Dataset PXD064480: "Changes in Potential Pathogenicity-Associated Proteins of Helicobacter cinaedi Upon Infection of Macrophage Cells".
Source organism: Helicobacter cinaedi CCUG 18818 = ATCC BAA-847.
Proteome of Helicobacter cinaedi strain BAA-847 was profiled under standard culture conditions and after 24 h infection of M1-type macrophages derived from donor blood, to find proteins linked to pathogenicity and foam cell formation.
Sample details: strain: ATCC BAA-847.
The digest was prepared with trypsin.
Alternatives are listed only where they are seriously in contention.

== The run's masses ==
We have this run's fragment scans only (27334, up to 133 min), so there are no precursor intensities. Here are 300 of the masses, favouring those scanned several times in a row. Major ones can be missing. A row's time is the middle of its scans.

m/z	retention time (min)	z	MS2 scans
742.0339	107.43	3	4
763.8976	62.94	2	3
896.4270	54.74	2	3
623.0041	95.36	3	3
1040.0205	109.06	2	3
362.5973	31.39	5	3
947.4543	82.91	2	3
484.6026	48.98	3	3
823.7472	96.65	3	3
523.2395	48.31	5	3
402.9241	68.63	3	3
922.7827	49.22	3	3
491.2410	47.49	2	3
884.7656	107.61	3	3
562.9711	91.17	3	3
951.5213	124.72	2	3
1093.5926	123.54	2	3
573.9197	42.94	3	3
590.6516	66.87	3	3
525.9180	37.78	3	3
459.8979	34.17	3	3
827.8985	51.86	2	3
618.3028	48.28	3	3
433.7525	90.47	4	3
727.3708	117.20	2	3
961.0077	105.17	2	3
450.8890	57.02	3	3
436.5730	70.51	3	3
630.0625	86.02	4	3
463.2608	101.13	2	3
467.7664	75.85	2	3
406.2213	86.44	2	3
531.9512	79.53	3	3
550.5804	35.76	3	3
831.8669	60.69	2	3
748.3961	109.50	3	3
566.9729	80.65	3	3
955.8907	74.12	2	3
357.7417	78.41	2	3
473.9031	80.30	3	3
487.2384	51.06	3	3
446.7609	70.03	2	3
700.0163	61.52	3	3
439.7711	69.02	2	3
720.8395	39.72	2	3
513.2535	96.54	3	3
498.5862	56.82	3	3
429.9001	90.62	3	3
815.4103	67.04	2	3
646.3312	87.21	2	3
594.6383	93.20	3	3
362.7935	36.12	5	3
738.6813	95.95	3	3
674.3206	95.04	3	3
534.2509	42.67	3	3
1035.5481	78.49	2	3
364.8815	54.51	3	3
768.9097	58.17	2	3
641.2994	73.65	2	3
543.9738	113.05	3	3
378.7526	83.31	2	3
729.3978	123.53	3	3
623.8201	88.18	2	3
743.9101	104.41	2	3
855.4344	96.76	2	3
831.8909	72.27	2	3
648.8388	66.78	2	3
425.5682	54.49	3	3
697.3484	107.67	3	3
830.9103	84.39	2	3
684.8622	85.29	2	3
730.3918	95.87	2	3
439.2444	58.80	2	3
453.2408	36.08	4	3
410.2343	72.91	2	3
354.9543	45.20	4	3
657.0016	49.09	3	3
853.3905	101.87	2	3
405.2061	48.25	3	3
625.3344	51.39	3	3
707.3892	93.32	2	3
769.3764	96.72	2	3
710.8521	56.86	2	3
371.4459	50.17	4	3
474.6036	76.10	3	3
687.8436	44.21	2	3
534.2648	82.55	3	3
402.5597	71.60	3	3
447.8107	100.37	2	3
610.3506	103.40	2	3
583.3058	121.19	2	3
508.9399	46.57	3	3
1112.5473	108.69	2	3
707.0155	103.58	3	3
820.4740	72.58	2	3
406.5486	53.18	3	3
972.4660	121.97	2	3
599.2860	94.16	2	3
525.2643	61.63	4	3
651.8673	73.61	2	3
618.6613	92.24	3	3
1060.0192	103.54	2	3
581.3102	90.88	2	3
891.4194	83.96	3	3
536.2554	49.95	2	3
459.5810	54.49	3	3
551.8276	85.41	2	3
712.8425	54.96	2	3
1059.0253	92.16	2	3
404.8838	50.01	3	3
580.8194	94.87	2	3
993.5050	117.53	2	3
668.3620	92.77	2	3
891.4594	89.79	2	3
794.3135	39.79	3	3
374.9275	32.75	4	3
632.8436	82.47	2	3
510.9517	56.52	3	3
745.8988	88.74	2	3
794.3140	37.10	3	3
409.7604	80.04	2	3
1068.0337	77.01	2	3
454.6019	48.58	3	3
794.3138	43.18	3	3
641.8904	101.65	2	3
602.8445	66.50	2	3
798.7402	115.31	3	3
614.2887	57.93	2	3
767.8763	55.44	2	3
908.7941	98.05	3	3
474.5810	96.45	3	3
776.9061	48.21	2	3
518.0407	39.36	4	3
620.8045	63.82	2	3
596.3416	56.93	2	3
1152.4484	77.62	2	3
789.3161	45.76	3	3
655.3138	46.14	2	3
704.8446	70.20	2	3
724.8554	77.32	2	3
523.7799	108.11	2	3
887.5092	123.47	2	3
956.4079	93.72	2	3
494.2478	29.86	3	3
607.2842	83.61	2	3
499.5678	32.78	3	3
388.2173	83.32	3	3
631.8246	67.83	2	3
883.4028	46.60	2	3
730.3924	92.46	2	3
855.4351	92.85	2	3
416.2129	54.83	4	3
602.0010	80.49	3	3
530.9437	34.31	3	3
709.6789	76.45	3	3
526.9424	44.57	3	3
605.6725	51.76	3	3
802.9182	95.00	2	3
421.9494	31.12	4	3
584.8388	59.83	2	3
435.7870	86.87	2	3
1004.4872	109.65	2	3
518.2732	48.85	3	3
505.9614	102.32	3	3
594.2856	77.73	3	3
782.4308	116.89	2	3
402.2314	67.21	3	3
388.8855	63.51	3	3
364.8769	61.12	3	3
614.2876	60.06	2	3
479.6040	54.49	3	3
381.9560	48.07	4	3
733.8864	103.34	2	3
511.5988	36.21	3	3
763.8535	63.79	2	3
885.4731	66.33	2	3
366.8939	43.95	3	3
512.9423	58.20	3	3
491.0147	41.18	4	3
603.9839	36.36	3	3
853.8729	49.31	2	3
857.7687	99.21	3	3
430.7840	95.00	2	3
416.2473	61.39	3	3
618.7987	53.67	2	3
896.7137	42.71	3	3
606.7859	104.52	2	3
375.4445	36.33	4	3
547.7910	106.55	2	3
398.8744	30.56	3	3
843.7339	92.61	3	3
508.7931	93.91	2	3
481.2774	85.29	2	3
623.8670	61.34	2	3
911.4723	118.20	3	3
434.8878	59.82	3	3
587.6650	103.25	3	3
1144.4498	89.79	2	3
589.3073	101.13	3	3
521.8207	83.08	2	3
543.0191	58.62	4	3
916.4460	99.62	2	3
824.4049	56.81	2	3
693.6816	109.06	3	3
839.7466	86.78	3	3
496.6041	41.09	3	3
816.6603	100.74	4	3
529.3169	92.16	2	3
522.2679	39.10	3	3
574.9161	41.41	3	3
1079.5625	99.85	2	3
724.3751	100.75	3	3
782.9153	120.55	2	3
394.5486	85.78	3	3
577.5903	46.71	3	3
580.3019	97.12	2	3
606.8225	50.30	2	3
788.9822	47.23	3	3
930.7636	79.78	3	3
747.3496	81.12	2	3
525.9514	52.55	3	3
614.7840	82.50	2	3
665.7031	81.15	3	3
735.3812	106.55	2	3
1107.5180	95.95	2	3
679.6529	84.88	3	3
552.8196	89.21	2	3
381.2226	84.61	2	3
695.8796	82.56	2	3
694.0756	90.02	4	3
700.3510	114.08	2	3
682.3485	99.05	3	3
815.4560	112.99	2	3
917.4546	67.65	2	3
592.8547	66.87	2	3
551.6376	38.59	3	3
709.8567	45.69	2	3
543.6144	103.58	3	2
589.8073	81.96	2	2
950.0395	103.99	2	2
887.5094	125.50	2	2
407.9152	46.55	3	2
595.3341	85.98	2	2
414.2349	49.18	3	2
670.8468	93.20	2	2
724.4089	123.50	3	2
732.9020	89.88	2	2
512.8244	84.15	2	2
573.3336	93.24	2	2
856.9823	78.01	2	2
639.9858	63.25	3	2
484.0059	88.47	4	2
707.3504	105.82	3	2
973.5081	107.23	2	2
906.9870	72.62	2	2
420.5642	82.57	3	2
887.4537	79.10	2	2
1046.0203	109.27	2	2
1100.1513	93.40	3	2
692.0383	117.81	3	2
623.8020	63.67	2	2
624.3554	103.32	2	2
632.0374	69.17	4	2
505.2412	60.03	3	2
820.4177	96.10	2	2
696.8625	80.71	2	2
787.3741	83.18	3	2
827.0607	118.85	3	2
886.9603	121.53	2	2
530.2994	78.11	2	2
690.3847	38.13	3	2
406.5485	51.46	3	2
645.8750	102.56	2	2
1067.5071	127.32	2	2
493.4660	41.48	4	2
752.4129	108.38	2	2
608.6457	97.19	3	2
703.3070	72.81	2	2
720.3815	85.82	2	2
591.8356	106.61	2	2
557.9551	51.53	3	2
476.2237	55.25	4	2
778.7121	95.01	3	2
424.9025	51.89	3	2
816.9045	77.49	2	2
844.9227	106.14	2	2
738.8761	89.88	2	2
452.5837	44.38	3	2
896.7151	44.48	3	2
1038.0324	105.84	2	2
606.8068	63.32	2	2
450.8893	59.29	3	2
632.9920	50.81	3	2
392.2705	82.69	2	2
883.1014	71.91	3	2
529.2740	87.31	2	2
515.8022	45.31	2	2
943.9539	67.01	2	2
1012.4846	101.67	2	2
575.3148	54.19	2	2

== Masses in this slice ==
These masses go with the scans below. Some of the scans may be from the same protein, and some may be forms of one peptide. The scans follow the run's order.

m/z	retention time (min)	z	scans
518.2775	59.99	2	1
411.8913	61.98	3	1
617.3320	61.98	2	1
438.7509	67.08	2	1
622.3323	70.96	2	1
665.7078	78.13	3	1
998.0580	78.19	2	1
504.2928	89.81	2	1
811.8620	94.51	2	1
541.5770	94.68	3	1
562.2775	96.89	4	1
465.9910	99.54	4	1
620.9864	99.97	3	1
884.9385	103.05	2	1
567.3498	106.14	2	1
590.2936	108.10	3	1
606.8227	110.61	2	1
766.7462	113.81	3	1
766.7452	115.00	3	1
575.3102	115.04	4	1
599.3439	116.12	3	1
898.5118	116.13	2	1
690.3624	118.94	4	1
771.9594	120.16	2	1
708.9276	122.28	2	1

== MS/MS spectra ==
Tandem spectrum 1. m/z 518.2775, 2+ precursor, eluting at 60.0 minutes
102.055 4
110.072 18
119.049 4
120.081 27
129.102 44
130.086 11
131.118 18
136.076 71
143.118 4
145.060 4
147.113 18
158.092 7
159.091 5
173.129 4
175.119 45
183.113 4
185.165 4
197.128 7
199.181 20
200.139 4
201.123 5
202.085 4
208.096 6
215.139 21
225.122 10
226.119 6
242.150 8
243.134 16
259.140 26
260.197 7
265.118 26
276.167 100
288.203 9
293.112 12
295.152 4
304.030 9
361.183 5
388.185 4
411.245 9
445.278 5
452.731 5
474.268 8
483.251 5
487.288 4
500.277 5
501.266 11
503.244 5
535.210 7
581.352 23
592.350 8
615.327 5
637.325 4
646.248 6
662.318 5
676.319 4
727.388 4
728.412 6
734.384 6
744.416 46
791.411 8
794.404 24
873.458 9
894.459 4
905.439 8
Top hit: LQSDFNALK
Posterior probability: 0.99
Source protein: histidine kinase (HCBAA847_0684, A0AAI8MI53)
Marked peaks: 120.081 immonium F, 129.102 y1-H2O, 130.086 y1-NH3, 147.113 y1, 225.122 b2-NH3, 242.150 b2, 260.197 y2, 445.278 y4, 452.731 y8-H2O++, 592.350 y5, 794.404 y7, 905.439 y8-NH3

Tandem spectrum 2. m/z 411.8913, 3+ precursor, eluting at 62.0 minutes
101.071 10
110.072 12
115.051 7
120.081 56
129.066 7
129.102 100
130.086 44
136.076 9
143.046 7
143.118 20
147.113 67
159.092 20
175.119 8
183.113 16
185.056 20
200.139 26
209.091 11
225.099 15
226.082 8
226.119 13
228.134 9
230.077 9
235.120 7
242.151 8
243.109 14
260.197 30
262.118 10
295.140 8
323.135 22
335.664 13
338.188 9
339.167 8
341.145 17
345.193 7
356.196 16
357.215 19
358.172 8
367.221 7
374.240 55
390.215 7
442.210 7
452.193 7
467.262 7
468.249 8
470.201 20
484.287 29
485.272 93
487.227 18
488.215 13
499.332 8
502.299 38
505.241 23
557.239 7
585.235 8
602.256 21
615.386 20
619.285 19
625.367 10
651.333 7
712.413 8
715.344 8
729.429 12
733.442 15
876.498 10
Top hit: DNKFNLQNLK
Posterior probability: 0.99
Source protein: Periplasmic protein (HCBAA847_2262, A0AAI8QHX2)
Marked peaks: 101.071 immonium Q, 120.081 immonium F, 129.102 y1-H2O, 130.086 y1-NH3, 147.113 y1, 200.139 internal-NL-CO, 228.134 internal-NL, 230.077 b2, 242.151 internal-LQ, 243.109 internal-QN, 260.197 y2, 262.118 internal-FN, 341.145 b3-NH3, 356.196 internal-NLQ, 357.215 y3-NH3, 358.172 b3, 374.240 y3, 390.215 internal-NKF, 484.287 y4-H2O, 485.272 y4-NH3, 487.227 b4-H2O, 488.215 b4-NH3, 502.299 y4, 505.241 b4, 602.256 b5-NH3, 615.386 y5, 619.285 b5, 715.344 b6-NH3, 729.429 y6, 876.498 y7

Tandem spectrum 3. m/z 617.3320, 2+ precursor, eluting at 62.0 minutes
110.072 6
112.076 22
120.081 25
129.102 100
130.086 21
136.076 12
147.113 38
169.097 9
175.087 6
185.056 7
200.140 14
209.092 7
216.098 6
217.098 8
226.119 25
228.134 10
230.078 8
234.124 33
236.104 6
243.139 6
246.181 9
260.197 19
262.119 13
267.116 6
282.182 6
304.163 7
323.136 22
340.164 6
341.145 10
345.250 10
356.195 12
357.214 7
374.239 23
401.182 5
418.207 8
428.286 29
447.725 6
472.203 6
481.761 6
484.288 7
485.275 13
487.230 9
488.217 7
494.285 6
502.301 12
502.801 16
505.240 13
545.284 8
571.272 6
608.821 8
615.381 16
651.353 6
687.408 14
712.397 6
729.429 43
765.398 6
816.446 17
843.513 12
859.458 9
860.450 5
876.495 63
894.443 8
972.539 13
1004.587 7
Same neutral mass as scan 2, at another charge and at about the same time. Recurring here: that scan's b4, y1, y2, y3, y4, y5, y6 and y7.
Top hit: DNKFNLQNLK
Posterior probability: 0.99
Source protein: Periplasmic protein (HCBAA847_2262, A0AAI8QHX2)
Marked peaks: 120.081 immonium F, 129.102 y1-H2O, 130.086 y1-NH3, 147.113 y1, 200.140 internal-NL-CO, 228.134 internal-NL, 230.078 b2, 234.124 internal-FN-CO, 260.197 y2, 262.119 internal-FN, 340.164 b3-H2O, 341.145 b3-NH3, 356.195 internal-NLQ, 357.214 y3-NH3, 374.239 y3, 484.288 y4-H2O, 485.275 y4-NH3, 487.230 b4-H2O, 488.217 b4-NH3, 494.285 y8-NH3++, 502.301 y4, 502.801 y8++, 505.240 b4, 608.821 precursor-NH3++, 615.381 y5, 712.397 y6-NH3, 729.429 y6, 859.458 y7-NH3, 876.495 y7, 1004.587 y8

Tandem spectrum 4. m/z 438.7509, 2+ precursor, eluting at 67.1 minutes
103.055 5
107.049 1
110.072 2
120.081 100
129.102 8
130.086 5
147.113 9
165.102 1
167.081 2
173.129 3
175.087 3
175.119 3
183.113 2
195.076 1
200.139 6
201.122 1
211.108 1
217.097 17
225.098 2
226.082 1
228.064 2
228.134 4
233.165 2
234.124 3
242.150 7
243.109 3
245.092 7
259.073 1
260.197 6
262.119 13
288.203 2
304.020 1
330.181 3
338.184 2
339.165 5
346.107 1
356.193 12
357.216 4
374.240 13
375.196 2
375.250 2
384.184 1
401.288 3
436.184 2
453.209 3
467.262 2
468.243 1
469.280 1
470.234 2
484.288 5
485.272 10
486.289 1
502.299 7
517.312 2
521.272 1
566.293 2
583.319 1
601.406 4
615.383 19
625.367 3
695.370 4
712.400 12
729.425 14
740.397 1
Against scan 3, this peptide measures about 357.16 Da lighter. Shared peaks include scan 3's y1, y2, y3, y4, y5 and y6.
Top hit: FNLQNLK
Posterior probability: 0.99
Source protein: Periplasmic protein (HCBAA847_2262, A0AAI8QHX2)
Marked peaks: 120.081 immonium F, 129.102 y1-H2O, 130.086 y1-NH3, 147.113 y1, 200.139 internal-NL-CO, 228.134 internal-NL, 234.124 a2, 242.150 internal-LQ, 243.109 internal-QN, 245.092 b2-NH3, 260.197 y2, 262.119 b2, 356.193 internal-NLQ, 357.216 y3-NH3, 374.240 y3, 469.280 internal-LQNL, 470.234 internal-NLQN, 484.288 y4-H2O, 485.272 y4-NH3, 502.299 y4, 615.383 y5, 712.400 y6-NH3, 729.425 y6

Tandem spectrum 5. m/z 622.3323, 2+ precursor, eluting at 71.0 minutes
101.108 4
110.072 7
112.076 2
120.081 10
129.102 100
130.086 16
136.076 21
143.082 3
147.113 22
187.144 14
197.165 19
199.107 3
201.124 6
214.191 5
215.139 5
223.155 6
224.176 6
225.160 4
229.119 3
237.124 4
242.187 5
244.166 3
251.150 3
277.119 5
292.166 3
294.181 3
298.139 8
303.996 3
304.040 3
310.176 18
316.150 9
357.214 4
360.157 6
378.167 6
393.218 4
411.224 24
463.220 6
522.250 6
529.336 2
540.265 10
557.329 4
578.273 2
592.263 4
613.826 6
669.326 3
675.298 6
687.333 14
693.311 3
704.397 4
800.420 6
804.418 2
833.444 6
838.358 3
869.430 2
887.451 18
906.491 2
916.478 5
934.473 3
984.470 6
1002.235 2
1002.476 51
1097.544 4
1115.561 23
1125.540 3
Top hit: KIDSLFETYK
Posterior probability: 0.99
Source protein: Periplasmic protein (HCBAA847_2262, A0AAI8QHX2)
Marked peaks: 101.108 a1, 120.081 immonium F, 129.102 y1-H2O, 130.086 y1-NH3, 136.076 immonium Y, 147.113 y1, 201.124 internal-SL, 214.191 a2, 224.176 b2-H2O, 225.160 b2-NH3, 229.119 internal-ID, 242.187 b2, 277.119 internal-FE, 292.166 y2-H2O, 298.139 internal-IDS-H2O, 310.176 y2, 316.150 internal-IDS, 357.214 b3, 360.157 internal-FET-H2O, 378.167 internal-FET, 411.224 y3, 463.220 internal-DSLF, 529.336 a5, 540.265 y4, 557.329 b5, 669.326 y5-H2O, 687.333 y5, 704.397 b6, 800.420 y6, 833.444 b7, 887.451 y7, 916.478 b8-H2O, 984.470 y8-H2O, 1002.476 y8, 1097.544 b9, 1115.561 y9

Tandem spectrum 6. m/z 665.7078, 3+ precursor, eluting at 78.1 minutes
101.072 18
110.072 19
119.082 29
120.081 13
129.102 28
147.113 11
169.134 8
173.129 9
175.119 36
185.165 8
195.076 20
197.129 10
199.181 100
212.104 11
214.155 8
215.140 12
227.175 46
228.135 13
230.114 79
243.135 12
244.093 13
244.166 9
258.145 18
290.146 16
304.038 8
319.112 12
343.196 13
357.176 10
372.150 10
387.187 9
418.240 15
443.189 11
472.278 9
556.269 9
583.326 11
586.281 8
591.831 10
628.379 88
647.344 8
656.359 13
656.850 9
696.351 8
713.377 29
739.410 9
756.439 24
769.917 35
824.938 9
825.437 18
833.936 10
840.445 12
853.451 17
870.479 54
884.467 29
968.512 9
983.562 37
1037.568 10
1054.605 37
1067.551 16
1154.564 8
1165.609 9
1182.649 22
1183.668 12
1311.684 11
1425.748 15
Top hit: LLTQINEQALNQPIKDR picked at isotope +1
Posterior probability: 0.99
Source protein: Periplasmic protein (HCBAA847_2262, A0AAI8QHX2)
Marked peaks: 101.072 immonium Q, 175.119 y1, 197.129 internal-LT-H2O, 199.181 a2, 212.104 internal-TQ-H2O, 215.140 internal-LT, 227.175 b2, 228.135 internal-IN, 230.114 internal-TQ, 244.093 internal-NE, 290.146 y2, 343.196 internal-LTQ, 357.176 internal-INE, 372.150 internal-NEQ, 418.240 y3, 443.189 internal-NEQA, 583.326 y10-NH3++, 591.831 y10++, 628.379 y5, 647.344 y11-H2O++, 656.359 y11++, 713.377 y12++, 739.410 y6-NH3, 756.439 y6, 769.917 y13++, 824.938 y14-H2O++, 825.437 y14-NH3++, 833.936 y14++, 853.451 y7-NH3, 870.479 y7, 884.467 y15++, 983.562 y8, 1037.568 y9-NH3, 1054.605 y9, 1165.609 y10-NH3, 1182.649 y10, 1311.684 y11, 1425.748 y12

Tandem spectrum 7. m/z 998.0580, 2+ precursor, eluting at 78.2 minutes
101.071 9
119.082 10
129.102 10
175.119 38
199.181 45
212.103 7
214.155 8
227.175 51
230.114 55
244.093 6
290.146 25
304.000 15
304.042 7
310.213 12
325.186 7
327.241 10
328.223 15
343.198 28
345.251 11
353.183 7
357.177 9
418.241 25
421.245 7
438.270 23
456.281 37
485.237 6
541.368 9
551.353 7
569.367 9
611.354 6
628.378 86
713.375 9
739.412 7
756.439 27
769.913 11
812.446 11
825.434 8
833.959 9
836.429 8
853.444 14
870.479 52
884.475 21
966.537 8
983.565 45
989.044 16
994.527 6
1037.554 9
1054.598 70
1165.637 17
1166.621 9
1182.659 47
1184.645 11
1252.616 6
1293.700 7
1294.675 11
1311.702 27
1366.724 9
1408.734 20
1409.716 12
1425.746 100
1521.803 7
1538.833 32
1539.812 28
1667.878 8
Top hit: LLTQINEQALNQPIKDR picked at isotope +1
Posterior probability: 0.99
Source protein: Periplasmic protein (HCBAA847_2262, A0AAI8QHX2)
Marked peaks: 101.071 immonium Q, 175.119 y1, 199.181 a2, 212.103 internal-TQ-H2O, 227.175 b2, 230.114 internal-TQ, 244.093 internal-NE, 290.146 y2, 310.213 b3-H2O, 325.186 internal-LTQ-H2O, 328.223 b3, 343.198 internal-LTQ, 357.177 internal-INE, 418.241 y3, 438.270 b4-H2O, 456.281 b4, 485.237 internal-QINE, 541.368 a5, 551.353 b5-H2O, 569.367 b5, 611.354 y5-NH3, 628.378 y5, 713.375 y12++, 739.412 y6-NH3, 756.439 y6, 769.913 y13++, 812.446 b7, 825.434 y14-NH3++, 870.479 y7, 884.475 y15++, 966.537 y8-NH3, 983.565 y8, 989.044 precursor-NH3++, 994.527 b9-NH3, 1054.598 y9, 1165.637 y10-NH3, 1182.659 y10, 1293.700 y11-H2O, 1294.675 y11-NH3, 1311.702 y11, 1366.724 b12, 1425.746 y12, 1521.803 y13-NH3, 1538.833 y13

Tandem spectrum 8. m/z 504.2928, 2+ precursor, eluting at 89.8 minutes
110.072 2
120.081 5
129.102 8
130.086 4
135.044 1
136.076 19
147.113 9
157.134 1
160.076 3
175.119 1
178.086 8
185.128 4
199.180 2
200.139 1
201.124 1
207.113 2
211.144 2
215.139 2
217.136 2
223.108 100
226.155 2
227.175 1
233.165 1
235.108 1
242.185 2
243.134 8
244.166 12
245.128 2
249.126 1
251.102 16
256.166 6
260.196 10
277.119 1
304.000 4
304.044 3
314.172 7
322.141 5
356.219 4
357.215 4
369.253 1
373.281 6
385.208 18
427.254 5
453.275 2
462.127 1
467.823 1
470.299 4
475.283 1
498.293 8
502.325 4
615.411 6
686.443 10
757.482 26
Top hit: SYAALEILK
Posterior probability: 0.99
Source protein: Periplasmic protein (HCBAA847_2262, A0AAI8QHX2)
Marked peaks: 129.102 y1-H2O, 130.086 y1-NH3, 136.076 immonium Y, 147.113 y1, 157.134 internal-AL-CO, 185.128 internal-AL, 199.180 internal-IL-CO, 207.113 internal-YA-CO, 215.139 internal-LE-CO, 223.108 a2, 227.175 internal-IL, 235.108 internal-YA, 242.185 y2-H2O, 243.134 internal-LE, 251.102 b2, 256.166 internal-AAL, 260.196 y2, 314.172 internal-ALE, 322.141 b3, 356.219 internal-LEI, 373.281 y3, 385.208 internal-AALE, 427.254 internal-ALEI, 502.325 y4, 615.411 y5, 686.443 y6, 757.482 y7

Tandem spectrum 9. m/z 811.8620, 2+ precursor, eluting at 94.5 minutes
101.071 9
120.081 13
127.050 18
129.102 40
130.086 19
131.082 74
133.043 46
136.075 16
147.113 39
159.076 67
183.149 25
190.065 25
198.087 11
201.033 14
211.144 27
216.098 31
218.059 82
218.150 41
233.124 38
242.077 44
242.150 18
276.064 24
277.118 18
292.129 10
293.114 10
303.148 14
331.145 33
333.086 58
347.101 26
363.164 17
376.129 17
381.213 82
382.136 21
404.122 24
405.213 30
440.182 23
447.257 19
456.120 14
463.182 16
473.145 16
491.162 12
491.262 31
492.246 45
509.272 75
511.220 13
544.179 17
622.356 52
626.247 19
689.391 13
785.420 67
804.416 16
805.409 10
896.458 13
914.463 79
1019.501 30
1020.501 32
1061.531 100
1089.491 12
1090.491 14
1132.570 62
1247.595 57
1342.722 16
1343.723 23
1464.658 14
Top hit: SAGC(cam)DAFEYIQYAK
Posterior probability: 0.99
Source protein: Periplasmic protein (HCBAA847_2262, A0AAI8QHX2)
Marked peaks: 101.071 immonium Q, 120.081 immonium F, 129.102 y1-H2O, 130.086 y1-NH3, 131.082 a2, 133.043 immonium C(cam), 136.075 immonium Y, 147.113 y1, 159.076 b2, 198.087 b3-H2O, 216.098 b3, 218.150 y2, 242.150 internal-IQ, 276.064 internal-C(cam)D, 277.118 internal-FE, 292.129 internal-QY, 293.114 internal-EY, 333.086 internal-GC(cam)D, 347.101 internal-C(cam)DA, 363.164 internal-QYA, 376.129 b4, 381.213 y3, 404.122 internal-AGC(cam)D, 405.213 internal-YIQ, 440.182 internal-FEY, 463.182 internal-DAFE, 473.145 b5-H2O, 491.262 y4-H2O, 492.246 y4-NH3, 509.272 y4, 511.220 internal-AFEY, 544.179 b6-H2O, 622.356 y5, 785.420 y6, 896.458 y7-H2O, 914.463 y7, 1061.531 y8, 1132.570 y9, 1247.595 y10, 1464.658 y12
Likely also present: C(cam)GIETDEKGVPLISQDLESNVK/3 at m/z 811.07, with 218.059 b2, 331.145 b3, 447.257 y4, 804.416 y7, 1019.501 y9, 1089.491 b10, 1342.722 y12

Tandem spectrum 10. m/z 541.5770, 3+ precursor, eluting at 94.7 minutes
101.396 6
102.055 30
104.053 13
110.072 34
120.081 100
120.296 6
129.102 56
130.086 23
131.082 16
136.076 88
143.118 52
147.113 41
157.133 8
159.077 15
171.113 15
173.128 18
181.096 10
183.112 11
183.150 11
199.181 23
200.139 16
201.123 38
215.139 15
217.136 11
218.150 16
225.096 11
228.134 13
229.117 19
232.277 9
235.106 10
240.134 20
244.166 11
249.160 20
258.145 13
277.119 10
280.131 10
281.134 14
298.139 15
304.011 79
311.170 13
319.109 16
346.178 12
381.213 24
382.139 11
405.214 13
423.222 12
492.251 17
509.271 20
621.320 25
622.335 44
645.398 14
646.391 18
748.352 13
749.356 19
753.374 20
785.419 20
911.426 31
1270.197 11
Same neutral mass as scan 9, at another charge and at about the same time. Shared peaks include scan 9's b2, y1, y2, y3, y4 and y6.
Top hit: SAGC(cam)DAFEYIQYAK
Posterior probability: 0.90
Source protein: Periplasmic protein (HCBAA847_2262, A0AAI8QHX2)
Marked peaks: 102.055 immonium E, 120.081 immonium F, 129.102 y1-H2O, 130.086 y1-NH3, 131.082 a2, 136.076 immonium Y, 147.113 y1, 159.077 b2, 200.139 y2-H2O, 201.123 y2-NH3, 218.150 y2, 381.213 y3, 405.214 internal-YIQ, 509.271 y4, 785.419 y6

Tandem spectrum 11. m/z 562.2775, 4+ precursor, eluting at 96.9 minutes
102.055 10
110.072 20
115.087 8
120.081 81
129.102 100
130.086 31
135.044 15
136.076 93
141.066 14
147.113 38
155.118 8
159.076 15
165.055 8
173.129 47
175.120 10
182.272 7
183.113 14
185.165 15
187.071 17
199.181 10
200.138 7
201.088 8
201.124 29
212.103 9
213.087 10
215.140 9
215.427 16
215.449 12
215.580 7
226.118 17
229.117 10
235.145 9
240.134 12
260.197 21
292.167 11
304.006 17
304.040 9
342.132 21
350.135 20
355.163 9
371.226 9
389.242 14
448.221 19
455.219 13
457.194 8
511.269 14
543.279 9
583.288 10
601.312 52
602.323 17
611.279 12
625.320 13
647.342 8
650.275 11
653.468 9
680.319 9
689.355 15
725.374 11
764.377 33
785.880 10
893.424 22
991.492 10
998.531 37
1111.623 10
Top hit: ADYKN(deam)GFSLLDKEYPDELK
Posterior probability: 0.90
Source protein: Periplasmic protein (HCBAA847_2262, A0AAI8QHX2)
Marked peaks: 102.055 immonium E, 120.081 immonium F, 129.102 y1-H2O, 130.086 y1-NH3, 136.076 immonium Y, 147.113 y1, 159.076 a2, 173.129 internal-SL-CO, 183.113 internal-SL-H2O, 187.071 b2, 201.124 internal-SL, 213.087 internal-PD, 229.117 internal-LD, 260.197 y2, 292.167 internal-YK, 342.132 internal-PDE, 350.135 b3, 371.226 y3-H2O, 389.242 y3, 448.221 internal-KN(deam)GF, 511.269 y8++, 601.312 y5, 625.320 y10++, 650.275 b6, 725.374 y12++, 764.377 y6, 893.424 y7

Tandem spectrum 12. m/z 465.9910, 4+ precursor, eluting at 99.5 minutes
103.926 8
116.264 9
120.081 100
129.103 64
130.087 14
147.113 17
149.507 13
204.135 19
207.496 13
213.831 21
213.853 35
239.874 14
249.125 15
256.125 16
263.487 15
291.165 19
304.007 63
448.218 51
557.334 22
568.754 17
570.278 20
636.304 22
Top hit: KIDSLFETYKDVMSGK
Posterior probability: 0.90
Source protein: Periplasmic protein (HCBAA847_2262, A0AAI8QHX2)
Marked peaks: 120.081 immonium F, 129.103 y1-H2O, 130.087 y1-NH3, 147.113 y1, 204.135 y2, 291.165 y3, 557.334 b5, 570.278 y10-H2O++, 636.304 y6

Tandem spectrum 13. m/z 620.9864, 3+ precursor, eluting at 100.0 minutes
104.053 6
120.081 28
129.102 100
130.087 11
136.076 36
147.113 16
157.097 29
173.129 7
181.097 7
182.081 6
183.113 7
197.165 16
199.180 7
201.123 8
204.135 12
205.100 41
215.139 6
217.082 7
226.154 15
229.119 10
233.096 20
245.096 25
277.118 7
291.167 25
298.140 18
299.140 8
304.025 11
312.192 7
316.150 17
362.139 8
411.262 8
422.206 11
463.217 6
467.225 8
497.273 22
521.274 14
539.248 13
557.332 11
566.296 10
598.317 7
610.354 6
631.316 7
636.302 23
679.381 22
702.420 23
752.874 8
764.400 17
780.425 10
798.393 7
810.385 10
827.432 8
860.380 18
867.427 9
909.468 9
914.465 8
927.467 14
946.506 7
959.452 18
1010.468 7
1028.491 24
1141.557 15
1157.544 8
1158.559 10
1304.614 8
Same neutral mass as scan 12, in a different charge state and at about the same time. Recurring here: scan 12's b5, y1, y2, y3 and y6.
Top hit: KIDSLFETYKDVMSGK
Posterior probability: 0.99
Source protein: Periplasmic protein (HCBAA847_2262, A0AAI8QHX2)
Marked peaks: 104.053 immonium M, 120.081 immonium F, 129.102 y1-H2O, 130.087 y1-NH3, 136.076 immonium Y, 147.113 y1, 204.135 y2, 291.167 y3, 298.140 internal-IDS-H2O, 316.150 internal-IDS, 422.206 y4, 463.217 internal-DSLF, 521.274 y5, 557.332 b5, 636.302 y6, 752.874 y13++, 764.400 y7, 810.385 y14++, 909.468 y8-H2O, 927.467 y8, 1028.491 y9, 1157.544 y10, 1304.614 y11

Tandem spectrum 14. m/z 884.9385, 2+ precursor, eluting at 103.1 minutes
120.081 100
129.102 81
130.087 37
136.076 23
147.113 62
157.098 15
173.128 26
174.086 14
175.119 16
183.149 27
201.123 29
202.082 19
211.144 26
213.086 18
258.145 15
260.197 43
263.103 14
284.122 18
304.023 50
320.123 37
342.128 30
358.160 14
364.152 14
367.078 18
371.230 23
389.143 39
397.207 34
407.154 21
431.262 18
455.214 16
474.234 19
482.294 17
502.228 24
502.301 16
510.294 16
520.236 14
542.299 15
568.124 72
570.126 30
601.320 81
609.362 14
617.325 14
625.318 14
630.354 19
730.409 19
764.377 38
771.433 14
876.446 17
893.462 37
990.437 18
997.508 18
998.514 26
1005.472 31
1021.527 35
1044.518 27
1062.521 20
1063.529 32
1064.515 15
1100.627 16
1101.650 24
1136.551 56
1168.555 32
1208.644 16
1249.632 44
Relative to scan 11, this peptide measures about 477.22 Da lighter. The peaks in common include that scan's y1, y2, y5, y6 and y10++.
Top hit: N(deam)GFSLLDKEYPDELK
Posterior probability: 0.98
Source protein: Periplasmic protein (HCBAA847_2262, A0AAI8QHX2)
Marked peaks: 120.081 immonium F, 129.102 y1-H2O, 130.087 y1-NH3, 136.076 immonium Y, 147.113 y1, 173.128 internal-SL-CO, 201.123 internal-SL, 213.086 internal-PD, 258.145 internal-KE, 260.197 y2, 320.123 b3, 342.128 internal-PDE, 358.160 internal-DEL, 371.230 y3-H2O, 389.143 b4-H2O, 407.154 b4, 455.214 internal-PDEL, 502.228 b5-H2O, 520.236 b5, 601.320 y5, 625.318 y10++, 764.377 y6, 876.446 b8, 1005.472 b9, 1021.527 y8, 1136.551 y9, 1168.555 b10, 1249.632 y10

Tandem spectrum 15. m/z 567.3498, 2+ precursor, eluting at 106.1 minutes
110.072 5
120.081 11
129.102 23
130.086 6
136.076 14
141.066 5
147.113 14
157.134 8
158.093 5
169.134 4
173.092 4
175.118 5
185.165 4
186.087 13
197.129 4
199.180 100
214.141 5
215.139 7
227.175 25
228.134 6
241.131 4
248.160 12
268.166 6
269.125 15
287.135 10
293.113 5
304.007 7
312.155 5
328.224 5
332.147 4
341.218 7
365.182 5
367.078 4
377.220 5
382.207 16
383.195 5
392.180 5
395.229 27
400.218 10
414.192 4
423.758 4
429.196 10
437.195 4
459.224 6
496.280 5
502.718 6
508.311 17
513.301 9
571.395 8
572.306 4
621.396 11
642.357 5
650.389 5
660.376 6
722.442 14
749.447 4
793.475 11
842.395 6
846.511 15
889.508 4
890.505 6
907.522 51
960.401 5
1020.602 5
Top hit: LINATLLFTK
Posterior probability: 0.99
Source protein: histidine kinase (HCBAA847_0684, A0AAI8MI53)
Marked peaks: 120.081 immonium F, 129.102 y1-H2O, 130.086 y1-NH3, 147.113 y1, 158.093 internal-NA-CO, 173.092 internal-AT, 186.087 internal-NA, 197.129 internal-TL-H2O, 199.180 a2, 215.139 internal-TL, 227.175 b2, 228.134 internal-IN, 248.160 y2, 269.125 internal-NAT-H2O, 287.135 internal-NAT, 328.224 internal-TLL, 341.218 b3, 377.220 y3-H2O, 395.229 y3, 400.218 internal-INAT, 496.280 b5-NH3, 508.311 y4, 513.301 b5, 621.396 y5, 722.442 y6, 793.475 y7, 889.508 y8-H2O, 890.505 y8-NH3, 907.522 y8, 1020.602 y9

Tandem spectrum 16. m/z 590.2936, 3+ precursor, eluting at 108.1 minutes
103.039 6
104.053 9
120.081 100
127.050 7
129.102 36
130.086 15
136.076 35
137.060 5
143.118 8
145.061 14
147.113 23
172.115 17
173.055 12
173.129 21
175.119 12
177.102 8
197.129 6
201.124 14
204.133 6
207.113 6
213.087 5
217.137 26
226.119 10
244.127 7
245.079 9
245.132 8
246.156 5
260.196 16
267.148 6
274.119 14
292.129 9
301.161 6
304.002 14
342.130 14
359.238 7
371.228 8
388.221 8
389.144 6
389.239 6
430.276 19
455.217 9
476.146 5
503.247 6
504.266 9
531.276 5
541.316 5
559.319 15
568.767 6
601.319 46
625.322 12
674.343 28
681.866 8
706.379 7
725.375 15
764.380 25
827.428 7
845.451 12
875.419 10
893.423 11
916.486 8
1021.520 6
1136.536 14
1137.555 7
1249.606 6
The same neutral mass as scan 14, at another charge, but 5 min later. The peaks in common include that scan's y1, y2, y5, y6, y8, y9 and y10++.
Top hit: N(deam)GFSLLDKEYPDELK
Posterior probability: 0.98
Source protein: Periplasmic protein (HCBAA847_2262, A0AAI8QHX2)
Marked peaks: 120.081 immonium F, 129.102 y1-H2O, 130.086 y1-NH3, 136.076 immonium Y, 145.061 a2, 147.113 y1, 173.055 b2, 173.129 internal-SL-CO, 201.124 internal-SL, 213.087 internal-PD, 244.127 y4-NH3++, 245.079 internal-DE, 260.196 y2, 292.129 a3, 301.161 y5++, 342.130 internal-PDE, 371.228 y3-H2O, 389.144 b4-H2O, 389.239 y3, 503.247 b9++, 504.266 y4, 601.319 y5, 625.322 y10++, 681.866 y11++, 725.375 y12++, 764.380 y6, 827.428 y14++, 875.419 y7-H2O, 893.423 y7, 1021.520 y8, 1136.536 y9

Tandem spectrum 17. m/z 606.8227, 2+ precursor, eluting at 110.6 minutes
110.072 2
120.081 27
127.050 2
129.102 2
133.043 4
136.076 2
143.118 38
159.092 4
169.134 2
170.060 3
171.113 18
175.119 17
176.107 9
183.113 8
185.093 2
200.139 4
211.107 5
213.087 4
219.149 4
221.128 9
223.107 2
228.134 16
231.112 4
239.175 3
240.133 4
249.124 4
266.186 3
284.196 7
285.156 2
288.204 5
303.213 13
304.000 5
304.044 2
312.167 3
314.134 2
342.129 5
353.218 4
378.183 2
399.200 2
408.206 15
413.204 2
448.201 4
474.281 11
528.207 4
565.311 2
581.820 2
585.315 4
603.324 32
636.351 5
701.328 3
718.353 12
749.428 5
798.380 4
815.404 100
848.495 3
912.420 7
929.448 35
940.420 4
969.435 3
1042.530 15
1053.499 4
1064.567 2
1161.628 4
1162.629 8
Top hit: GILNPDEWIR
Posterior probability: 0.99
Source protein: Periplasmic protein (HCBAA847_2262, A0AAI8QHX2)
Marked peaks: 143.118 a2, 159.092 immonium W, 171.113 b2, 175.119 y1, 185.093 internal-PD-CO, 200.139 internal-LN-CO, 213.087 internal-PD, 228.134 internal-LN, 266.186 b3-H2O, 284.196 b3, 288.204 y2, 342.129 internal-PDE, 399.200 y6-H2O++, 408.206 y6++, 474.281 y3, 528.207 internal-PDEW, 585.315 y4-H2O, 603.324 y4, 701.328 y5-NH3, 718.353 y5, 798.380 y6-NH3, 815.404 y6, 912.420 y7-NH3, 929.448 y7, 1042.530 y8

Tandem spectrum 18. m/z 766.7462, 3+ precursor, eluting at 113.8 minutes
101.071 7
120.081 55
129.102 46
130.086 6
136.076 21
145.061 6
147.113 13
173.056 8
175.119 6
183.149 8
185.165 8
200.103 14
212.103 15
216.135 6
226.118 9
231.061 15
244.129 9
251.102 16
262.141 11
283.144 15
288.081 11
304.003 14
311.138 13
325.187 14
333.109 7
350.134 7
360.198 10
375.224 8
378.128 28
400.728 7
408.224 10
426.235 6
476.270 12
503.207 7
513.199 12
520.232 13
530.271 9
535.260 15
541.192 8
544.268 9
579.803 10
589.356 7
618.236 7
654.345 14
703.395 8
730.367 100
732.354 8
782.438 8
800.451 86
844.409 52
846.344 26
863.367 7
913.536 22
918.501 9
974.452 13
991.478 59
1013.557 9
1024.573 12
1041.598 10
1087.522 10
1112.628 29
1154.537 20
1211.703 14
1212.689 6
Top hit: N(deam)GDSKDLDKLVAQLPNLTLDK
Posterior probability: 0.98
Source protein: Periplasmic protein (HCBAA847_2262, A0AAI8QHX2)
Marked peaks: 101.071 immonium Q, 129.102 y1-H2O, 130.086 y1-NH3, 145.061 a2, 147.113 y1, 173.056 b2, 244.129 y2-H2O, 262.141 y2, 288.081 b3, 325.187 internal-LPN, 375.224 y3, 400.728 y7++, 426.235 internal-PNLT, 476.270 y4, 503.207 b5, 535.260 b10-H2O++, 544.268 b10++, 589.356 y5, 618.236 b6, 654.345 internal-PNLTLD, 703.395 y6, 782.438 y7-H2O, 800.451 y7, 846.344 b8, 913.536 y8, 974.452 b9, 1024.573 y9-NH3, 1041.598 y9, 1087.522 b10, 1112.628 y10, 1211.703 y11

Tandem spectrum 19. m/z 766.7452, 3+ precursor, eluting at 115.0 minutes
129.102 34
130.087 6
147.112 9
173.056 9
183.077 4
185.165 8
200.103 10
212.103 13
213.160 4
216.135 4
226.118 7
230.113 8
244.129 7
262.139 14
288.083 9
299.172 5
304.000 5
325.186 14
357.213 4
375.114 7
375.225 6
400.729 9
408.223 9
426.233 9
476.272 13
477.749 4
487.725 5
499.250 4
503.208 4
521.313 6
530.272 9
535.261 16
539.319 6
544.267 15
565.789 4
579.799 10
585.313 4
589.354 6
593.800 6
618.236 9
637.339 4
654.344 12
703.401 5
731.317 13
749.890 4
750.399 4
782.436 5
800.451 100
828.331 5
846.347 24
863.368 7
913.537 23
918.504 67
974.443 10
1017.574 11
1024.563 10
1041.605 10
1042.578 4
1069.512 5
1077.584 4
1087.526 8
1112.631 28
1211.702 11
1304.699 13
Same precursor as scan 18. Shared peaks include that scan's y4, y5, y6, y7, y7++, y8, y10 and y11.
Top hit: N(deam)GDSKDLDKLVAQLPNLTLDK
Posterior probability: 0.98
Source protein: Periplasmic protein (HCBAA847_2262, A0AAI8QHX2)
Marked peaks: 129.102 y1-H2O, 130.087 y1-NH3, 147.112 y1, 173.056 b2, 185.165 internal-LV-CO, 200.103 internal-AQ, 212.103 internal-PN, 213.160 internal-LV, 216.135 internal-SK, 244.129 y2-H2O, 262.139 y2, 288.083 b3, 299.172 internal-VAQ, 325.186 internal-LPN, 357.213 y3-H2O, 375.114 b4, 375.225 y3, 400.729 y7++, 426.233 internal-PNLT, 476.272 y4, 487.725 b9++, 503.208 b5, 535.261 b10-H2O++, 539.319 internal-PNLTL, 544.267 b10++, 589.354 y5, 593.800 b11++, 618.236 b6, 654.344 internal-PNLTLD, 703.401 y6, 731.317 b7, 749.890 b14++, 750.399 b14++ isotope, 782.436 y7-H2O, 800.451 y7, 828.331 b8-H2O, 846.347 b8, 913.537 y8, 974.443 b9, 1024.563 y9-NH3, 1069.512 b10-H2O, 1087.526 b10, 1112.631 y10, 1211.702 y11

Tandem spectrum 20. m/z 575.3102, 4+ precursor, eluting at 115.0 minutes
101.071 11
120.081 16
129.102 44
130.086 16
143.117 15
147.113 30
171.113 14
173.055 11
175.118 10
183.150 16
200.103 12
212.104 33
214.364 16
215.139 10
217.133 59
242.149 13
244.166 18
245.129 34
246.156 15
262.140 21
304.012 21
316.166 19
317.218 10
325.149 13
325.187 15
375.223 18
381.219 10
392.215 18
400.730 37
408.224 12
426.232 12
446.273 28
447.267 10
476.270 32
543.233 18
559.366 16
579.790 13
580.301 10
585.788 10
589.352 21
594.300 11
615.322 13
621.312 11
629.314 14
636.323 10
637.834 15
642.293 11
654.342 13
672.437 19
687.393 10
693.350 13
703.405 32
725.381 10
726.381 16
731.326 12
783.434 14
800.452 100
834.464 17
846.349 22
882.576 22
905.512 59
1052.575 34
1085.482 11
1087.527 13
The same neutral mass as scan 19, at another charge and at about the same time. Recurring here: that scan's y1, y2, y3, y4, y5, y6, y7 and y7++.
Top hit: N(deam)GDSKDLDKLVAQLPNLTLDK
Posterior probability: 0.98
Source protein: Periplasmic protein (HCBAA847_2262, A0AAI8QHX2)
Marked peaks: 101.071 immonium Q, 129.102 y1-H2O, 130.086 y1-NH3, 147.113 y1, 173.055 b2, 262.140 y2, 325.187 internal-LPN, 375.223 y3, 392.215 y7-NH3++, 400.730 y7++, 426.232 internal-PNLT, 476.270 y4, 589.352 y5, 629.314 b12++, 654.342 internal-PNLTLD, 693.350 b13++, 703.405 y6, 731.326 b7, 783.434 y7-NH3, 800.452 y7, 846.349 b8, 1087.527 b10

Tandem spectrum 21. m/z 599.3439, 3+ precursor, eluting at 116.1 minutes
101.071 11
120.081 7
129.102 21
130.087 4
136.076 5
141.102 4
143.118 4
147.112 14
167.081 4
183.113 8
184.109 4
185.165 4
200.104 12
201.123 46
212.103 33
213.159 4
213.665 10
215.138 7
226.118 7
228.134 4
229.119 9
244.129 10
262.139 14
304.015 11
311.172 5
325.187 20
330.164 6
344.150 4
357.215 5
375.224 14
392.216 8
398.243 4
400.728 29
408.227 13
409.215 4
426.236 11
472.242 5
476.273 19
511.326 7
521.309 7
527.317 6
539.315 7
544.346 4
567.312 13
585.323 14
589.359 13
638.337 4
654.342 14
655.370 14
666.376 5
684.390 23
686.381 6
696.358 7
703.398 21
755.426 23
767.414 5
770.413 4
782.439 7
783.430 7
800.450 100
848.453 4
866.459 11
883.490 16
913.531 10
Compared with scan 20, the neutral mass is about 502.20 Da lighter. Shared peaks include scan 20's y1, y2, y3, y4, y5, y6, y7 and y7++. Shifted by that mass: scan 20's b7 to 229.119 (b2 here), b8 to 344.150 (b3 here), b10 to 585.323 (b5 here).
Top hit: DLDKLVAQLPNLTLDK
Posterior probability: 0.99
Source protein: Periplasmic protein (HCBAA847_2262, A0AAI8QHX2)
Marked peaks: 101.071 immonium Q, 129.102 y1-H2O, 130.087 y1-NH3, 147.112 y1, 184.109 internal-PN-CO, 185.165 internal-LV-CO, 200.104 internal-AQ, 201.123 a2, 212.103 internal-PN, 213.159 internal-LV, 215.138 internal-LT, 228.134 internal-NL, 229.119 b2, 244.129 y2-H2O, 262.139 y2, 325.187 internal-LPN, 330.164 internal-TLD, 344.150 b3, 357.215 y3-H2O, 375.224 y3, 392.216 y7-NH3++, 400.728 y7++, 426.236 internal-PNLT, 472.242 b4, 476.273 y4, 521.309 y9++, 539.315 internal-PNLTL, 567.312 b5-H2O, 585.323 b5, 589.359 y5, 654.342 internal-PNLTLD, 666.376 b6-H2O, 684.390 b6, 686.381 y6-NH3, 703.398 y6, 755.426 b7, 782.439 y7-H2O, 783.430 y7-NH3, 800.450 y7, 866.459 b8-NH3, 883.490 b8, 913.531 y8

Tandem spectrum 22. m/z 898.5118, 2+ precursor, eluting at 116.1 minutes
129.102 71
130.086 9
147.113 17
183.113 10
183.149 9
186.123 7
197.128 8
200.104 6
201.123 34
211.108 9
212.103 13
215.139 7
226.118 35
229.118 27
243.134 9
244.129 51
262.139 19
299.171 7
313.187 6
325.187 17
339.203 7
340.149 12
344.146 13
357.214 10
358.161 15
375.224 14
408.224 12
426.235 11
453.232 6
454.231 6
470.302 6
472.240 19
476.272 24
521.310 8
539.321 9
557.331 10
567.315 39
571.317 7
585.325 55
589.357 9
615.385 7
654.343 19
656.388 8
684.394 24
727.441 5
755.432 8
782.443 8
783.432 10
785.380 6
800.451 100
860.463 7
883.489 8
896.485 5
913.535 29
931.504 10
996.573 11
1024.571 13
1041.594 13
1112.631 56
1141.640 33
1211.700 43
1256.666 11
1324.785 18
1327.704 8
The same neutral mass as scan 21, in a different charge state and at about the same time. The peaks in common include that scan's b8, y1, y2, y3, y4, y5, y7 and y8.
Top hit: DLDKLVAQLPNLTLDK
Posterior probability: 0.99
Source protein: Periplasmic protein (HCBAA847_2262, A0AAI8QHX2)
Marked peaks: 129.102 y1-H2O, 130.086 y1-NH3, 147.113 y1, 197.128 internal-LT-H2O, 200.104 internal-AQ, 201.123 a2, 211.108 b2-H2O, 212.103 internal-PN, 215.139 internal-LT, 229.118 b2, 244.129 y2-H2O, 262.139 y2, 299.171 internal-VAQ, 313.187 internal-AQL, 325.187 internal-LPN, 339.203 internal-QLP, 344.146 b3, 357.214 y3-H2O, 375.224 y3, 426.235 internal-PNLT, 454.231 b4-H2O, 472.240 b4, 476.272 y4, 539.321 internal-PNLTL, 557.331 a5, 567.315 b5-H2O, 585.325 b5, 589.357 y5, 654.343 internal-PNLTLD, 684.394 b6, 755.432 b7, 782.443 y7-H2O, 783.432 y7-NH3, 800.451 y7, 883.489 b8, 913.535 y8, 996.573 b9, 1024.571 y9-NH3, 1041.594 y9, 1112.631 y10, 1211.700 y11, 1324.785 y12
Likely also present: EVELADPIANMGAQLVK/2 at m/z 899.47, with 358.161 b3, 615.385 y6, 860.463 y8, 931.504 y9, 1141.640 y11, 1256.666 y12, 1327.704 y13

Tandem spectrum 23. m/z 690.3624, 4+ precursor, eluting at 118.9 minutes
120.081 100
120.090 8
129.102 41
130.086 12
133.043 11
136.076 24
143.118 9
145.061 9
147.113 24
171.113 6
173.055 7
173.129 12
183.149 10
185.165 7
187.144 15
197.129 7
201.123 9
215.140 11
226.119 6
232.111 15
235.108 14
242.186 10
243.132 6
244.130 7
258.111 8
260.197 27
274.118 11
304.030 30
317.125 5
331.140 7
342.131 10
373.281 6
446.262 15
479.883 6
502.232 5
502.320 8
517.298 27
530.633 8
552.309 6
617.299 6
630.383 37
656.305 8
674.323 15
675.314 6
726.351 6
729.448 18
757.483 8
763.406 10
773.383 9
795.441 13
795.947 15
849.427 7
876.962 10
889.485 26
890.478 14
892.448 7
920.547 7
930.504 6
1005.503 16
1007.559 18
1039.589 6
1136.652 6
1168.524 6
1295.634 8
Top hit: N(deam)GFSLLDKEYPDELKSYAALEILK picked at isotope +1
Posterior probability: 0.90
Source protein: Periplasmic protein (HCBAA847_2262, A0AAI8QHX2)
Marked peaks: 120.081 immonium F, 129.102 y1-H2O, 130.086 y1-NH3, 136.076 immonium Y, 145.061 a2, 147.113 y1, 173.055 b2, 187.144 y3++, 242.186 y2-H2O, 260.197 y2, 342.131 internal-PDE, 373.281 y3, 502.232 b5-H2O, 502.320 y4, 530.633 y14+++, 757.483 y7, 795.441 y14++, 795.947 y14++ isotope, 876.962 y15++, 920.547 y8, 1005.503 b9, 1007.559 y9

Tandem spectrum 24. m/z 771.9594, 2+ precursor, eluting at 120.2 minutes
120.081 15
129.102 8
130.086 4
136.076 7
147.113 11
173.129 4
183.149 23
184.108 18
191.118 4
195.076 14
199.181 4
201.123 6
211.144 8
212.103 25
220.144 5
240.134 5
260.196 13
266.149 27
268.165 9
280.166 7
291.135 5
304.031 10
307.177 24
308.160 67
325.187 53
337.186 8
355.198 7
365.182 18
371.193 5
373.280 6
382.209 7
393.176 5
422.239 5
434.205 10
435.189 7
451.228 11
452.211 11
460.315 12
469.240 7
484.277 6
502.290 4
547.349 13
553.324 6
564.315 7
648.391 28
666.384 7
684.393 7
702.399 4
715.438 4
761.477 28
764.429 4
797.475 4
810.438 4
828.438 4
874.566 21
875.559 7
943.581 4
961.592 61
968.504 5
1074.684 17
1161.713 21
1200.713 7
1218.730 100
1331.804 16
Top hit: NPIGSISLLTSSLLK
Posterior probability: 0.99
Source protein: histidine kinase (HCBAA847_0684, A0AAI8MI53)
Marked peaks: 129.102 y1-H2O, 130.086 y1-NH3, 147.113 y1, 173.129 internal-SI-CO, 183.149 internal-PI-CO, 184.108 a2, 195.076 b2-NH3, 201.123 internal-SI, 211.144 internal-PI, 212.103 b2, 260.196 y2, 268.165 internal-PIG, 307.177 b3-H2O, 308.160 b3-NH3, 325.187 b3, 355.198 internal-PIGS, 365.182 b4-NH3, 373.280 y3, 382.209 b4, 451.228 b5-H2O, 452.211 b5-NH3, 460.315 y4, 469.240 b5, 547.349 y5, 564.315 b6-H2O, 648.391 y6, 761.477 y7, 764.429 b8-H2O, 874.566 y8, 943.581 y9-H2O, 961.592 y9, 1074.684 y10, 1161.713 y11, 1200.713 y12-H2O, 1218.730 y12, 1331.804 y13

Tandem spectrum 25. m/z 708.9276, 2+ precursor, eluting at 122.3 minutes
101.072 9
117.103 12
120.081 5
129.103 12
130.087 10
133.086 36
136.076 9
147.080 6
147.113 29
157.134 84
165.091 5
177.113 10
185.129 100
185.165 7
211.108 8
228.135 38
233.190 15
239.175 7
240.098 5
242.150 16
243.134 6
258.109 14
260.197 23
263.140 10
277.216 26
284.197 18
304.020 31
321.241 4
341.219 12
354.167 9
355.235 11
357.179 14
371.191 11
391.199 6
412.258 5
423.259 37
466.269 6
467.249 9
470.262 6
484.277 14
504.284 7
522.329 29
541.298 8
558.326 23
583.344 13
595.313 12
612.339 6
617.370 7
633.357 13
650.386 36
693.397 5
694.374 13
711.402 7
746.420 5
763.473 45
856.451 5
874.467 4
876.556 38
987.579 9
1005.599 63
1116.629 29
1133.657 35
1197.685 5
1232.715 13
Top hit: ALVQELLQVYLK
Posterior probability: 0.99
Source protein: Periplasmic protein (HCBAA847_2262, A0AAI8QHX2)
Marked peaks: 101.072 immonium Q, 129.103 y1-H2O, 130.087 y1-NH3, 136.076 immonium Y, 147.113 y1, 157.134 a2, 185.129 b2, 228.135 internal-VQ, 240.098 internal-QE-H2O, 242.150 internal-LQ, 243.134 internal-EL, 258.109 internal-QE, 260.197 y2, 263.140 internal-VY, 284.197 b3, 341.219 internal-LVQ, 355.235 internal-LLQ, 357.179 internal-VQE, 371.191 internal-QEL, 391.199 internal-QVY, 412.258 b4, 423.259 y3, 470.262 internal-LVQE, 484.277 internal-QELL, 504.284 internal-LQVY, 522.329 y4, 541.298 b5, 558.326 y9-H2O++, 633.357 y5-NH3, 650.386 y5, 763.473 y6, 876.556 y7, 987.579 y8-H2O, 1005.599 y8, 1116.629 y9-NH3, 1133.657 y9, 1232.715 y10

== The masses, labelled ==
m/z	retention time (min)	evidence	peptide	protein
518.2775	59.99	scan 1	LQSDFNALK	histidine kinase (A0AAI8MI53)
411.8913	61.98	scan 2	DNKFNLQNLK	Periplasmic protein (A0AAI8QHX2)
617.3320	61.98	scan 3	DNKFNLQNLK	Periplasmic protein (A0AAI8QHX2)
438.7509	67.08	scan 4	FNLQNLK	Periplasmic protein (A0AAI8QHX2)
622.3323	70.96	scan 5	KIDSLFETYK	Periplasmic protein (A0AAI8QHX2)
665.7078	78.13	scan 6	LLTQINEQALNQPIKDR picked at isotope +1	Periplasmic protein (A0AAI8QHX2)
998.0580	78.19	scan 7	LLTQINEQALNQPIKDR picked at isotope +1	Periplasmic protein (A0AAI8QHX2)
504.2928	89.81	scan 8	SYAALEILK	Periplasmic protein (A0AAI8QHX2)
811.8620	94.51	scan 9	SAGC(cam)DAFEYIQYAK	Periplasmic protein (A0AAI8QHX2)
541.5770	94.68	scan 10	SAGC(cam)DAFEYIQYAK	Periplasmic protein (A0AAI8QHX2)
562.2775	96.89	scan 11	ADYKN(deam)GFSLLDKEYPDELK	Periplasmic protein (A0AAI8QHX2)
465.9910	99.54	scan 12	KIDSLFETYKDVMSGK	Periplasmic protein (A0AAI8QHX2)
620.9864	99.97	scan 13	KIDSLFETYKDVMSGK	Periplasmic protein (A0AAI8QHX2)
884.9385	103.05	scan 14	N(deam)GFSLLDKEYPDELK	Periplasmic protein (A0AAI8QHX2)
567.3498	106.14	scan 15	LINATLLFTK	histidine kinase (A0AAI8MI53)
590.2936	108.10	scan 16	N(deam)GFSLLDKEYPDELK	Periplasmic protein (A0AAI8QHX2)
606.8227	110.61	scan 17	GILNPDEWIR	Periplasmic protein (A0AAI8QHX2)
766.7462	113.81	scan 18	N(deam)GDSKDLDKLVAQLPNLTLDK	Periplasmic protein (A0AAI8QHX2)
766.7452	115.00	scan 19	N(deam)GDSKDLDKLVAQLPNLTLDK	Periplasmic protein (A0AAI8QHX2)
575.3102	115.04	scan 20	N(deam)GDSKDLDKLVAQLPNLTLDK	Periplasmic protein (A0AAI8QHX2)
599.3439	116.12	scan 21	DLDKLVAQLPNLTLDK	Periplasmic protein (A0AAI8QHX2)
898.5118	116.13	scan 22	DLDKLVAQLPNLTLDK	Periplasmic protein (A0AAI8QHX2)
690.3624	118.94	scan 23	N(deam)GFSLLDKEYPDELKSYAALEILK picked at isotope +1	Periplasmic protein (A0AAI8QHX2)
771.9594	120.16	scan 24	NPIGSISLLTSSLLK	histidine kinase (A0AAI8MI53)
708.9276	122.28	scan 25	ALVQELLQVYLK	Periplasmic protein (A0AAI8QHX2)

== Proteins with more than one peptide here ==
- Scans 1, 15 and 24: 3 peptides of histidine kinase (HCBAA847_0684, A0AAI8MI53). These scans cover residues 44-52, 152-166 and 189-198 of its 351 residues.
- Scans 2, 3, 4, 5, 6, 7, 8, 9, 10, 11, 12, 13, 14, 16, 17, 18, 19, 20, 21, 22, 23 and 25: 14 peptides of Periplasmic protein (HCBAA847_2262, A0AAI8QHX2). These scans cover residues 84-100, 132-147, 159-168, 173-233, 249-262 and 266-275 of its 340 residues.